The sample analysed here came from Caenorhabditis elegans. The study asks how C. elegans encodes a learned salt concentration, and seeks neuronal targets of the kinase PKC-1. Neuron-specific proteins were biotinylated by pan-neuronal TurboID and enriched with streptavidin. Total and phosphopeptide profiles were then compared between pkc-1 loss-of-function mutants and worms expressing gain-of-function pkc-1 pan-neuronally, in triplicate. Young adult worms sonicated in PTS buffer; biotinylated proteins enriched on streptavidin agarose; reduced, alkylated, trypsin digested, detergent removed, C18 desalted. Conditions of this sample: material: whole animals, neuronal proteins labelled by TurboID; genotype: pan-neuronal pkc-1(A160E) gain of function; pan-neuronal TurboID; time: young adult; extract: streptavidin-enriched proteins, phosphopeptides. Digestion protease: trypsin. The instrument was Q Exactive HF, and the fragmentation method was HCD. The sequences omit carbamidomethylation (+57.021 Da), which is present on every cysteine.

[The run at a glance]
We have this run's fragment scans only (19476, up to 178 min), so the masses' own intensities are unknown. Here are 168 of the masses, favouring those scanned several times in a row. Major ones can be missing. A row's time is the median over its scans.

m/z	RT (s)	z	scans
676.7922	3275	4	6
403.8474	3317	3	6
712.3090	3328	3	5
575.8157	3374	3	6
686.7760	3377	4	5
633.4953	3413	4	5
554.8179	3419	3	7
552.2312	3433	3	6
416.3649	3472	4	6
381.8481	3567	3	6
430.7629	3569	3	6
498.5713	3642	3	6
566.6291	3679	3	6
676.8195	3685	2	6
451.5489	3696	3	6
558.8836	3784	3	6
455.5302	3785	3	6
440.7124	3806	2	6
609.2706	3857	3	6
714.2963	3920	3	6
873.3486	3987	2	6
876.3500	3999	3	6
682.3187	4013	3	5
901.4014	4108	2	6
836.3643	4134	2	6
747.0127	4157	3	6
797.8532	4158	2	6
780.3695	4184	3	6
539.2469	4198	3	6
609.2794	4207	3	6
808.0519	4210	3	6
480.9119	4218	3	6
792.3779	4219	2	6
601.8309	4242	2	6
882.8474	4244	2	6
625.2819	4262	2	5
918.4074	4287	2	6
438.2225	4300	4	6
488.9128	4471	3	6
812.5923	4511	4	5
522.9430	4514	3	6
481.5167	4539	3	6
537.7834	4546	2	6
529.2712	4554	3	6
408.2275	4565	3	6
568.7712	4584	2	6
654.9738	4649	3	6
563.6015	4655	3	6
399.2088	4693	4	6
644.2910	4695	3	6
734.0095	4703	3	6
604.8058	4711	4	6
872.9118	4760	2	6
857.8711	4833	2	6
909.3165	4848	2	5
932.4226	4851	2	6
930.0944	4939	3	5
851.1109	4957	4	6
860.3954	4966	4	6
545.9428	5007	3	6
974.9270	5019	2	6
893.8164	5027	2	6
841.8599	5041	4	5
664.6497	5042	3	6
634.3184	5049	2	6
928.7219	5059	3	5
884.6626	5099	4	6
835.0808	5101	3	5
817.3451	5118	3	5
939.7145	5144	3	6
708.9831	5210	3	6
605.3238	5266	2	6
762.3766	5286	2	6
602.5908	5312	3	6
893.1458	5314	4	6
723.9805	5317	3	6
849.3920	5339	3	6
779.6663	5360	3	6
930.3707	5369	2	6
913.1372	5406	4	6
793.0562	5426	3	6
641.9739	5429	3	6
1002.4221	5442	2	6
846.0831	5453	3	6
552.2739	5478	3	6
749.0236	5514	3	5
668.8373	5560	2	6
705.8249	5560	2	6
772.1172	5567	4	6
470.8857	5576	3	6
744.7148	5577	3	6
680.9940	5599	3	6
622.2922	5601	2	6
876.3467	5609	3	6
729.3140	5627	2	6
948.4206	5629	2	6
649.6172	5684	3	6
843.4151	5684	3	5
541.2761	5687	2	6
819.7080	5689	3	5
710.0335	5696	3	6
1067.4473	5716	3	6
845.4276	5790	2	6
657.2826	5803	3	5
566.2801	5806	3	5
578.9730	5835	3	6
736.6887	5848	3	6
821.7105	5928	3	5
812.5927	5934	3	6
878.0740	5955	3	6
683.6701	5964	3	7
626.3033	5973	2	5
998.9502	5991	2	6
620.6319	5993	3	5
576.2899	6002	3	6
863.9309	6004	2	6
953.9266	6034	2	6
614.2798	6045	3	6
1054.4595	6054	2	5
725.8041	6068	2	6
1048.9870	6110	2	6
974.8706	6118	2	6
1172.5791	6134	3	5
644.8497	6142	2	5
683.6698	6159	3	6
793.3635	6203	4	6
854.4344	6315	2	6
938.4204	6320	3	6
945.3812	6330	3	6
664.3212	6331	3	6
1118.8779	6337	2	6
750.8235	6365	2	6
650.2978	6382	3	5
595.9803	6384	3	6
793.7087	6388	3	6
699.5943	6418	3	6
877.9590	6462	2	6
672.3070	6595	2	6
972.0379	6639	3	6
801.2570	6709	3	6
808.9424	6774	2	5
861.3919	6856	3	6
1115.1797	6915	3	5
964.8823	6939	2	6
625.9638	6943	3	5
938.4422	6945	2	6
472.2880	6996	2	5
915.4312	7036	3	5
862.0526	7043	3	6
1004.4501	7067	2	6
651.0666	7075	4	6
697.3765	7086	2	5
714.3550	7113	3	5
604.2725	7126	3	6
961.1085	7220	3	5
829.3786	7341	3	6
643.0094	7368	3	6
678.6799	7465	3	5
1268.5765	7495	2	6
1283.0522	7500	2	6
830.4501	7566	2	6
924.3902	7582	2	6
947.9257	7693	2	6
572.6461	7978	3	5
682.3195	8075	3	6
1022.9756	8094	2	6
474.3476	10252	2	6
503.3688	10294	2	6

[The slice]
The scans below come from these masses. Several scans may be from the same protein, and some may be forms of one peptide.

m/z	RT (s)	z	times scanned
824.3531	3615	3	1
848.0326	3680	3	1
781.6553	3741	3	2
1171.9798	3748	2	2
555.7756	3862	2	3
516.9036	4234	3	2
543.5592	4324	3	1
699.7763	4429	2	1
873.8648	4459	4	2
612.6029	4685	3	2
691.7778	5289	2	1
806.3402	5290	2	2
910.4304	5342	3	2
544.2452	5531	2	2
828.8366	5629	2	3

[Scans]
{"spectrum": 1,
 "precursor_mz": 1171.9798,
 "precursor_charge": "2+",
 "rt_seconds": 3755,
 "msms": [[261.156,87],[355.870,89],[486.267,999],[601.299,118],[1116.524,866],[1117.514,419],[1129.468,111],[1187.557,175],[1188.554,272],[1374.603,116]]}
Leading candidate: VATTAEDS[Phospho]DGEAPTSTEDPQNK, 30%; else VATT[Phospho]AEDSDGEAPTSTEDPQNK, 15%; else VAT[Phospho]TAEDSDGEAPTSTEDPQNK, 15%
Protein: Small-subunit processome (CELE_F27C1.6, P91280), if the peptide is right
Peak assignments (top candidate):
y(2)	261.156
y(4)	486.267
y(5)	601.299
y(10)	1116.524
y(11)	1187.557
b(12)-H3PO4	1129.468

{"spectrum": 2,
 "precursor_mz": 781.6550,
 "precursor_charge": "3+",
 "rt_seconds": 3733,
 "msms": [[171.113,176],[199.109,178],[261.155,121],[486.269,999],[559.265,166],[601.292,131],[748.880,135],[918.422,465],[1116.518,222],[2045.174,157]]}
Leading candidate: VATTAEDS[Phospho]DGEAPTSTEDPQNK, 40%; else VAT[Phospho]TAEDSDGEAPTSTEDPQNK, 25%; else VATT[Phospho]AEDSDGEAPTSTEDPQNK, 25%
Protein: Small-subunit processome (CELE_F27C1.6, P91280)
Peak assignments (top candidate):
y(2)	261.155
y(4)	486.269
y(5)	601.292
y(8)	918.422
y(10)	1116.518
b(2)	171.113
int. PT	199.109

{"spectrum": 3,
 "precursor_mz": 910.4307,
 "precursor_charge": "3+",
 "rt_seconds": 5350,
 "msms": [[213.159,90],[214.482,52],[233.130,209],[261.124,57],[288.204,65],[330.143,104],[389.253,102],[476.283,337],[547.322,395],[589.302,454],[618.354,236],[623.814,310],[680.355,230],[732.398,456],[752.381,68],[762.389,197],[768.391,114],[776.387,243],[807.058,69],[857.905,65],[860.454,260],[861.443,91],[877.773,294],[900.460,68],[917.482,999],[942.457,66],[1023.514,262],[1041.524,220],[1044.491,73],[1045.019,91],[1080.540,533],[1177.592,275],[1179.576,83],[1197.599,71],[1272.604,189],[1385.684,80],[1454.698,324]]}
Leading candidate: IVTETHSSSVSSGLS[Phospho]PYGQNAASTIR, 99%
Protein: Intermediate filament protein ifa-2 (mua-6, O02365)
Peak assignments:
y(2)	288.204
y(3)	389.253
y(4)	476.283
y(5)	547.322
y(6)	618.354
y(7)	732.398
y(8)	860.454
y(9)	917.482
y(10)	1080.540
y(11)	1177.592
y(11)(2+)	589.302
b(2)	213.159
b(7)	768.391
b(9)	942.457
b(10)	1041.524
b(13)	1272.604
b(14)	1385.684
y(9)-NH3	900.460
y(12)-H3PO4(2+)	623.814
y(13)-H3PO4(2+)	680.355
y(15)-H3PO4(2+)	752.381
y(21)-H3PO4(2+)	1044.491
b(10)-H2O	1023.514
b(15)-H3PO4	1454.698
b(16)-H3PO4(2+)	776.387
b(17)-H3PO4(2+)	857.905
precursor-H3PO4(3+)	877.773
int. PY-CO	233.130
int. PY	261.124

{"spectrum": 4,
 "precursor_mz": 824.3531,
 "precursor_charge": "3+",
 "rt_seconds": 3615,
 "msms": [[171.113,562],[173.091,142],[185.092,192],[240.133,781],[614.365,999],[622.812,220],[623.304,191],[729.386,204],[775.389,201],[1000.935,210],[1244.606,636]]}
Leading candidate: VATTAEDS[Phospho]DGEAPTSTEDPQNKK, 50%
Protein: Small-subunit processome (CELE_F27C1.6, P91280), if the peptide is right
Peak assignments:
y(5)	614.365
y(6)	729.386
y(11)	1244.606
y(11)(2+)	622.812
b(2)	171.113
y(19)-H3PO4(2+)	1000.935
int. AT	173.091

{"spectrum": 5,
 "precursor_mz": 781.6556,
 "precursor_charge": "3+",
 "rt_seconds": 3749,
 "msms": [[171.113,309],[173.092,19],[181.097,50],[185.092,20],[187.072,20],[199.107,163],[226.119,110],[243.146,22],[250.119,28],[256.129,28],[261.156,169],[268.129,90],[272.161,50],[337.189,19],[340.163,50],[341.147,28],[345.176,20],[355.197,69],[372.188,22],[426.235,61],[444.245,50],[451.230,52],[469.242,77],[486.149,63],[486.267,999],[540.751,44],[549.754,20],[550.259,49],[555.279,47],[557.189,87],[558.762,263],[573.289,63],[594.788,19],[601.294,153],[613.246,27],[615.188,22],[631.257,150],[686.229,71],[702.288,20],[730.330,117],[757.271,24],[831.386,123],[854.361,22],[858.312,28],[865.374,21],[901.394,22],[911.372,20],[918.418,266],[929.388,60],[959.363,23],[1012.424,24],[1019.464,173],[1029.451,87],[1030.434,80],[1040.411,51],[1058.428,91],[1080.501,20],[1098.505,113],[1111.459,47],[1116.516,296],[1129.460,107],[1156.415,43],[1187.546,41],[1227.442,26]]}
Leading candidate: VATTAEDS[Phospho]DGEAPTSTEDPQNK, 98%
Protein: Small-subunit processome (CELE_F27C1.6, P91280)
Peak assignments:
y(2)	261.156
y(4)	486.267
y(5)	601.294
y(6)	730.330
y(7)	831.386
y(8)	918.418
y(9)	1019.464
y(10)	1116.516
y(10)(2+)	558.762
y(11)	1187.546
b(2)	171.113
b(3)	272.161
b(5)	444.245
b(6)	573.289
b(12)	1227.442
y(2)-H2O	243.146
y(3)-NH3	372.188
y(4)-NH3	469.242
y(8)-NH3	901.394
y(10)-H2O	1098.505
y(10)-H2O(2+)	549.754
b(4)-H2O	355.197
b(5)-H2O	426.235
b(6)-H2O	555.279
b(10)-H3PO4	929.388
b(11)-H3PO4	1058.428
b(12)-H3PO4	1129.460
int. AT	173.092
int. PT-H2O	181.097
int. GE	187.072
int. PT	199.107
int. PQ	226.119
int. PQN	340.163
int. DPQ	341.147
int. ATTA	345.176
int. PTSTED	631.257

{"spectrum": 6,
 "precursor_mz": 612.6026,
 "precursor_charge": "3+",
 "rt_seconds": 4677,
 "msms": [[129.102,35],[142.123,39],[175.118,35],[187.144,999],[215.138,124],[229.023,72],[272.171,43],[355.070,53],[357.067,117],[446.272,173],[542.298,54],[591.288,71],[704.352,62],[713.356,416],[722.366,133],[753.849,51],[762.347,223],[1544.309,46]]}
Leading candidate: TISGES[Phospho]PRSS[Phospho]IDGITR, 40%; else TISGES[Phospho]PRS[Phospho]SIDGITR, 35%; else TIS[Phospho]GESPRSS[Phospho]IDGITR, 10%; else TIS[Phospho]GESPRS[Phospho]SIDGITR, 5%
Protein: t-SNARE coiled-coil homology domain-containing protein (CELE_D1014.4, Q18922)
Peak assignments (top candidate):
y(1)	175.118
y(4)	446.272
y(10)(2+)	591.288
b(2)	215.138
y(10)-H3PO4(2+)	542.298
y(14)-H3PO4(2+)	762.347
a(2)	187.144

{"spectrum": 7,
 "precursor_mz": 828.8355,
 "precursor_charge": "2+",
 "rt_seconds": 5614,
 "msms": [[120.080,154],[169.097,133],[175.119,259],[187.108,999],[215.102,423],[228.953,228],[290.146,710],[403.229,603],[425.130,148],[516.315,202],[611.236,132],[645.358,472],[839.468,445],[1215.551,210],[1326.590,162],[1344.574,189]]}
Leading candidate: DVES[Phospho]DEEQELIDR, 99%
Protein: Early ELOngation arrest (eelo-1, Q9BKQ7)
Peak assignments:
y(1)	175.119
y(2)	290.146
y(3)	403.229
y(4)	516.315
y(5)	645.358
b(2)	215.102
y(10)-H3PO4	1215.551
a(2)	187.108

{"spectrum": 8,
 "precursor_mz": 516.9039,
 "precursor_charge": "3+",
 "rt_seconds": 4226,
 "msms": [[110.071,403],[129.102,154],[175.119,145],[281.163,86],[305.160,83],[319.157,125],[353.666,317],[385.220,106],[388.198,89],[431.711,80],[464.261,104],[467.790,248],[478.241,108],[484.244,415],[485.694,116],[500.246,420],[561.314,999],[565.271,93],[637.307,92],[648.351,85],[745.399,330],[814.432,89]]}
Leading candidate: RLDDHS[Phospho]PSPAAFR, 99%
Protein: Early ELOngation arrest (eelo-1, Q9BKQ7)
Peak assignments:
y(1)	175.119
y(4)	464.261
y(5)	561.314
y(5)(2+)	281.163
y(6)	648.351
y(7)	745.399
b(3)	385.220
b(4)	500.246
b(5)	637.307
b(5)(2+)	319.157
y(2)-NH3	305.160
b(6)-H3PO4(2+)	353.666
b(8)-H2O(2+)	485.694
b(11)-H3PO4(2+)	565.271
precursor-H3PO4(3+)	484.244
imm(H)	110.071

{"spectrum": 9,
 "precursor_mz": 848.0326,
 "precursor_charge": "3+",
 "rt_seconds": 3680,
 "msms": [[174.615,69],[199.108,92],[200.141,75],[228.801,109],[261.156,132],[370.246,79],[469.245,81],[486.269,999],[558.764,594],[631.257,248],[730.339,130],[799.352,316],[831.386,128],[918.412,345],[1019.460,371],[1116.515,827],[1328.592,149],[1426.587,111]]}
Leading candidate: AKVATTAEDS[Phospho]DGEAPTSTEDPQNK, 35%; else AKVAT[Phospho]TAEDSDGEAPTSTEDPQNK, 25%; else AKVATT[Phospho]AEDSDGEAPTSTEDPQNK, 25%
Protein: Small-subunit processome (CELE_F27C1.6, P91280)
Peak assignments (top candidate):
y(2)	261.156
y(4)	486.269
y(6)	730.339
y(7)	831.386
y(8)	918.412
y(9)	1019.460
y(10)	1116.515
y(10)(2+)	558.764
b(2)	200.141
b(4)	370.246
b(14)	1426.587
y(4)-NH3	469.245
b(14)-H3PO4	1328.592
int. PT	199.108
int. PTSTED	631.257

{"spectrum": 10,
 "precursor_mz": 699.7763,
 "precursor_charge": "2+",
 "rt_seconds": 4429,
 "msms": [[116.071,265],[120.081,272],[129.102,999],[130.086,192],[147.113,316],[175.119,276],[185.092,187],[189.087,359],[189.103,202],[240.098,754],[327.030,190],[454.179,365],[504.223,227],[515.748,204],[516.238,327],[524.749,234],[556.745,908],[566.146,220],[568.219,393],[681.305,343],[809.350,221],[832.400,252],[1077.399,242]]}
Leading candidate: STS[Phospho]FSQLNCM[Oxidation]K, 65%; else STSFS[Phospho]QLNCM[Oxidation]K, 30%
Protein: Transcriptional repressor NF-X1 homolog (nfx-1, Q18034)
Peak assignments (top candidate):
y(1)	147.113
y(3)	454.179
y(4)	568.219
y(5)	681.305
b(2)	189.087
y(1)-H2O	129.102
y(1)-NH3	130.086
y(4)-CH4SO	504.223
y(7)-CH4SO	832.400
y(9)-H3PO4(2+)	556.745
imm(F)	120.081

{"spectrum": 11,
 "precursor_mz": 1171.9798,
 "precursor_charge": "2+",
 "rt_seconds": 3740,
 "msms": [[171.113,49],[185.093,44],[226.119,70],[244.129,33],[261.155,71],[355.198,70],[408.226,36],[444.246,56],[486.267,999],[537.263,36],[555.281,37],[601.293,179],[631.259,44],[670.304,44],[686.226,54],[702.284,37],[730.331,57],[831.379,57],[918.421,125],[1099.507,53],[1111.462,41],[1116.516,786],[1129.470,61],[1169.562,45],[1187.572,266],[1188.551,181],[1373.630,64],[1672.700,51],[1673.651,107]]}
The same neutral mass as scan 5, in a different charge state and at about the same time. The peaks in common include that scan's y(2), y(4), y(5), y(6), y(7), y(8), y(10) and y(11).
Leading candidate: VATTAEDS[Phospho]DGEAPTSTEDPQNK, 85%; else VATT[Phospho]AEDSDGEAPTSTEDPQNK, 10%; else VAT[Phospho]TAEDSDGEAPTSTEDPQNK, 5%
Protein: Small-subunit processome (CELE_F27C1.6, P91280)
Peak assignments (top candidate):
y(2)	261.155
y(4)	486.267
y(5)	601.293
y(6)	730.331
y(7)	831.379
y(8)	918.421
y(10)	1116.516
y(11)	1187.572
y(13)	1373.630
b(2)	171.113
b(5)	444.246
y(2)-NH3	244.129
y(10)-NH3	1099.507
y(11)-H2O	1169.562
y(16)-H3PO4	1672.700
b(4)-H2O	355.198
b(6)-H2O	555.281
b(7)-H2O	670.304
b(12)-H3PO4	1129.470
int. PQ	226.119
int. PTSTED	631.259

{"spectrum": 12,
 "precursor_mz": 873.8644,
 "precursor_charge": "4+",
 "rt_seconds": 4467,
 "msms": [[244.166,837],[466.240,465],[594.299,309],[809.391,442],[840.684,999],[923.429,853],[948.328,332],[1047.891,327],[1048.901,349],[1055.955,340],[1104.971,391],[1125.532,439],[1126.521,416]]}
Leading candidate: AKPGVDQHDPDDS[Phospho]HEDAEAICTTNSQQSFGR, 60%
Protein: C2H2-type domain-containing protein (gsox-1, Q19991), if the peptide is right
Peak assignments:
y(4)	466.240
y(5)	594.299
y(7)	809.391
y(8)	923.429
y(10)	1125.532
b(19)(2+)	1047.891

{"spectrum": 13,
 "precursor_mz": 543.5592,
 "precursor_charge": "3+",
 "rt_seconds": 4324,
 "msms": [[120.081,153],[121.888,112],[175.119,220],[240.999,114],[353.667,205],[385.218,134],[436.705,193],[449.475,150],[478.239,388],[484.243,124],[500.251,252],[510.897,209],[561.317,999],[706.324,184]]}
Relative to scan 8, this peptide measures about 79.97 Da heavier. Recurring here: scan 8's b(3), b(4), y(1) and y(5).
Leading candidate: RLDDHS[Phospho]PS[Phospho]PAAFR, 90%
Protein: Early ELOngation arrest (eelo-1, Q9BKQ7)
Peak assignments:
y(1)	175.119
y(5)	561.317
b(3)	385.218
b(4)	500.251
b(6)-H3PO4	706.324
b(6)-H3PO4(2+)	353.667
precursor-H3PO4(3+)	510.897
imm(F)	120.081

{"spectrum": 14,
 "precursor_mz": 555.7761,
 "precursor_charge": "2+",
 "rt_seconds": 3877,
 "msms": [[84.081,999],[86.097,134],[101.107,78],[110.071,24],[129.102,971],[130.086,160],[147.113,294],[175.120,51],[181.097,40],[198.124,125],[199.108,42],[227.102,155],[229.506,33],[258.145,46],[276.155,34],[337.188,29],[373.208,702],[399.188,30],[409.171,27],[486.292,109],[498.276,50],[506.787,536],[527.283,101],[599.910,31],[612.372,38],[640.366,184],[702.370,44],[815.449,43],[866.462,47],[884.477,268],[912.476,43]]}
Leading candidate: KS[Phospho]LSEIPEK, 99%
Protein: Ubiquitin carboxyl-terminal hydrolase usp-48 (usp-48, G5ECC7)
Peak assignments:
y(1)	147.113
y(2)	276.155
y(3)	373.208
y(4)	486.292
y(6)	702.370
y(7)	815.449
y(1)-H2O	129.102
y(1)-NH3	130.086
y(2)-H2O	258.145
y(8)-H3PO4	884.477
b(2)-H3PO4	198.124
b(5)-H3PO4	527.283
b(6)-H3PO4	640.366
b(8)-H3PO4	866.462
a(1)	101.107
precursor-H3PO4(2+)	506.787
int. PE-CO	199.108
int. PE	227.102
imm(K-NH3)	84.081
imm(L/I)	86.097

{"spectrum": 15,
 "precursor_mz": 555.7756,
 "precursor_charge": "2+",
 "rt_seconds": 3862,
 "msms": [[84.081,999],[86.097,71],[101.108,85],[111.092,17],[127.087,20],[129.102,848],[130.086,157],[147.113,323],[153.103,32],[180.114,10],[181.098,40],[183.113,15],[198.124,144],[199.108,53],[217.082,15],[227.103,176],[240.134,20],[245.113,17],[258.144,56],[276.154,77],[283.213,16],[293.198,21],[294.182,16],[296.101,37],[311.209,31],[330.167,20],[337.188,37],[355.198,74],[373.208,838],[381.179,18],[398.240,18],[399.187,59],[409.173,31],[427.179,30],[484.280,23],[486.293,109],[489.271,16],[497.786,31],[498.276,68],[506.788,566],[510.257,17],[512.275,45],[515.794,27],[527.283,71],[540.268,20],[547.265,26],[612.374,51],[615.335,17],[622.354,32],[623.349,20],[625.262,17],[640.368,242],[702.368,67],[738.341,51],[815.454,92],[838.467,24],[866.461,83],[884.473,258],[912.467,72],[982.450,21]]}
Same precursor as scan 14 and at about the same time. Shared peaks include scan 14's y(1), y(2), y(3), y(4), y(6) and y(7).
Leading candidate: KS[Phospho]LSEIPEK, 99%
Protein: Ubiquitin carboxyl-terminal hydrolase usp-48 (usp-48, G5ECC7)
Peak assignments:
y(1)	147.113
y(2)	276.154
y(3)	373.208
y(4)	486.293
y(5)	615.335
y(6)	702.368
y(7)	815.454
y(8)	982.450
b(2)	296.101
b(5)	625.262
b(6)	738.341
y(1)-H2O	129.102
y(1)-NH3	130.086
y(2)-H2O	258.144
y(3)-H2O	355.198
y(8)-H3PO4	884.473
b(2)-H3PO4	198.124
b(3)-H3PO4	311.209
b(4)-H3PO4	398.240
b(5)-H3PO4	527.283
b(6)-H3PO4	640.368
b(8)-H3PO4	866.461
a(1)	101.108
precursor-H3PO4(2+)	506.788
precursor-NH3(2+)	547.265
int. PE-CO	199.108
int. SE	217.082
int. PE	227.103
int. LSE	330.167
imm(K-NH3)	84.081
imm(L/I)	86.097

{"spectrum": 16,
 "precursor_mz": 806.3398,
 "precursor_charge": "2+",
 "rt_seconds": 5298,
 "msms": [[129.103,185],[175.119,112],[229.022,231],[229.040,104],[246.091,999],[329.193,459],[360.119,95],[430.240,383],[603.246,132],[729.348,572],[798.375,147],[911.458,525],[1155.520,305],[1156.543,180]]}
Leading candidate: MNIDEIS[Phospho]PSDTPGR, 99%
Protein: Early ELOngation arrest (eelo-1, Q9BKQ7)
Peak assignments:
y(1)	175.119
y(3)	329.193
y(4)	430.240
y(7)	729.348
b(2)	246.091
b(5)	603.246
y(8)-H3PO4	798.375
y(9)-H3PO4	911.458
y(11)-H3PO4	1155.520

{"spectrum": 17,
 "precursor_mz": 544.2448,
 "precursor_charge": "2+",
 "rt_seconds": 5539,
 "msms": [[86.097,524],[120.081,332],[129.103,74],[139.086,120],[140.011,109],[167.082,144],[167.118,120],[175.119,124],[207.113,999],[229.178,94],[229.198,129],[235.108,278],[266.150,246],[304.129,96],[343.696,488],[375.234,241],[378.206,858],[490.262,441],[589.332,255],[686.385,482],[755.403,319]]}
Leading candidate: SFS[Phospho]PVDSLR, 99%
Protein: Ras association domain-containing protein 1 homolog (rsf-1, Q22744)
Peak assignments:
y(1)	175.119
y(3)	375.234
y(4)	490.262
y(5)	589.332
y(6)	686.385
y(6)(2+)	343.696
b(2)	235.108
y(7)-H3PO4	755.403
y(7)-H3PO4(2+)	378.206
b(3)-H3PO4	304.129
a(2)	207.113
imm(L/I)	86.097
imm(F)	120.081

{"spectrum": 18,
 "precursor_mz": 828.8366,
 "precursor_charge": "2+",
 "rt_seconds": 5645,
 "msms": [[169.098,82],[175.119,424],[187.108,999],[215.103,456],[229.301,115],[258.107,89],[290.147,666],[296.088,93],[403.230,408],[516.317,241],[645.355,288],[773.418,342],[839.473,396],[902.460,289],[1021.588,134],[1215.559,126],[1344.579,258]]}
Same precursor as scan 7. The peaks in common include scan 7's b(2), y(1), y(2), y(3), y(4) and y(5).
Leading candidate: DVES[Phospho]DEEQELIDR, 99%
Protein: Early ELOngation arrest (eelo-1, Q9BKQ7)
Peak assignments:
y(1)	175.119
y(2)	290.147
y(3)	403.230
y(4)	516.317
y(5)	645.355
y(6)	773.418
y(7)	902.460
b(2)	215.103
y(10)-H3PO4	1215.559
a(2)	187.108
int. EQ	258.107

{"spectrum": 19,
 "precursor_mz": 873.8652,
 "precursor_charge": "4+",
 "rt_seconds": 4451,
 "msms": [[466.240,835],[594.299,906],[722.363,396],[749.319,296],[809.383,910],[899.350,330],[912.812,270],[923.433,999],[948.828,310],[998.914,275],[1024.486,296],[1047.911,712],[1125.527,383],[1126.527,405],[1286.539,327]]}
Leading candidate: AKPGVDQHDPDDS[Phospho]HEDAEAICTTNSQQSFGR, 90%
Protein: C2H2-type domain-containing protein (gsox-1, Q19991)
Peak assignments:
y(4)	466.240
y(5)	594.299
y(6)	722.363
y(7)	809.383
y(8)	923.433
y(9)	1024.486
y(10)	1125.527
b(19)(2+)	1047.911
b(19)-H3PO4(2+)	998.914
y(10) isotope	1126.527

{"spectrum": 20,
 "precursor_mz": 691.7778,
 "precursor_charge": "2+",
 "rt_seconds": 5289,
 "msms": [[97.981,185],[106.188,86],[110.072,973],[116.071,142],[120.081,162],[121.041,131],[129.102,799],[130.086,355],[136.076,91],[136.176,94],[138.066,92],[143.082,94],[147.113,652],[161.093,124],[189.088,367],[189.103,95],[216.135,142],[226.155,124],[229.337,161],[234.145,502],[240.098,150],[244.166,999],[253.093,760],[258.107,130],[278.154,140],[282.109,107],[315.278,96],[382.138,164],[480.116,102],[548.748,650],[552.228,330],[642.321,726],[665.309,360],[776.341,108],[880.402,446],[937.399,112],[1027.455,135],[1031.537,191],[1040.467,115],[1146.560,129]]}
Leading candidate: STS[Phospho]FSQLNCMK, 98%
Protein: Transcriptional repressor NF-X1 homolog (nfx-1, Q18034)
Peak assignments:
y(1)	147.113
y(2)	278.154
y(4)	552.228
y(5)	665.309
y(7)	880.402
b(2)	189.088
y(1)-H2O	129.102
y(1)-NH3	130.086
y(6)-NH3	776.341
y(9)-H3PO4(2+)	548.748
b(3)-H3PO4	258.107
a(2)	161.093
imm(F)	120.081

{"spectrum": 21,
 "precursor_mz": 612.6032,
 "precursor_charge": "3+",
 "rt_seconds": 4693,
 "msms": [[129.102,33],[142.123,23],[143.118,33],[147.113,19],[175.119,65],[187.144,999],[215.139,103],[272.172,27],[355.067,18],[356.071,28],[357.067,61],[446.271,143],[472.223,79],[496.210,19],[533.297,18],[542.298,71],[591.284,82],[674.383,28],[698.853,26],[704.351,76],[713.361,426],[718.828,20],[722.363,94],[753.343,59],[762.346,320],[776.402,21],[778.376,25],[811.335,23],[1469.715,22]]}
Leading candidate: TISGES[Phospho]PRSS[Phospho]IDGITR, 50%; else TISGES[Phospho]PRS[Phospho]SIDGITR, 40%
Protein: t-SNARE coiled-coil homology domain-containing protein (CELE_D1014.4, Q18922)
Peak assignments (top candidate):
y(1)	175.119
y(4)	446.271
y(6)	674.383
y(10)(2+)	591.284
y(14)(2+)	811.335
b(2)	215.139
y(10)-H3PO4(2+)	542.298
y(13)-H3PO4(2+)	718.828
y(14)-H3PO4(2+)	762.346
a(2)	187.144

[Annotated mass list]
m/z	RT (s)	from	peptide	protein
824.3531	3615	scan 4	VATTAEDS[Phospho]DGEAPTSTEDPQNKK (uncertain)	Small-subunit processome (P91280), if the peptide is right
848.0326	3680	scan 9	AKVATTAEDS[Phospho]DGEAPTSTEDPQNK (site uncertain)	Small-subunit processome (P91280)
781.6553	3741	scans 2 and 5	VATTAEDS[Phospho]DGEAPTSTEDPQNK	Small-subunit processome (P91280)
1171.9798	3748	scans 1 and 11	VATTAEDS[Phospho]DGEAPTSTEDPQNK (site uncertain)	Small-subunit processome (P91280)
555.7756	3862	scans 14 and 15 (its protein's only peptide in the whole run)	KS[Phospho]LSEIPEK	usp-48 (rests on one peptide)
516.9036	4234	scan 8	RLDDHS[Phospho]PSPAAFR	eelo-1
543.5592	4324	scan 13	RLDDHS[Phospho]PS[Phospho]PAAFR	eelo-1
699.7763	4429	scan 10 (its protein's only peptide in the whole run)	STS[Phospho]FSQLNCM[Oxidation]K (site uncertain)	nfx-1 (rests on one peptide)
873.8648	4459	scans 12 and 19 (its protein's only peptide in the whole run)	AKPGVDQHDPDDS[Phospho]HEDAEAICTTNSQQSFGR	gsox-1 (rests on one peptide)
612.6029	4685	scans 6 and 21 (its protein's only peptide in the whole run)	TISGES[Phospho]PRSS[Phospho]IDGITR (site uncertain)	t-SNARE coiled-coil homology domain-containing protein (Q18922) (rests on one peptide)
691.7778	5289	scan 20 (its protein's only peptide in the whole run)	STS[Phospho]FSQLNCMK	nfx-1 (rests on one peptide)
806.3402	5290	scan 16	MNIDEIS[Phospho]PSDTPGR	eelo-1
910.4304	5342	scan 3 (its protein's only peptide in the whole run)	IVTETHSSSVSSGLS[Phospho]PYGQNAASTIR	mua-6 (rests on one peptide)
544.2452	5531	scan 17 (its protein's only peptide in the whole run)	SFS[Phospho]PVDSLR	rsf-1 (rests on one peptide)
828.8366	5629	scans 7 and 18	DVES[Phospho]DEEQELIDR	eelo-1

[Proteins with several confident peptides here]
- Scans 2, 5, 9 and 11: 2 peptides of Small-subunit processome (CELE_F27C1.6, P91280). These scans cover residues 291-314 of its 647 residues. Scans 1 and 4 may belong here too.
- Scans 7, 8, 13, 16 and 18: 3 peptides of Early ELOngation arrest (eelo-1, Q9BKQ7). These scans cover residues 64-76, 132-144 and 156-169 of its 297 residues.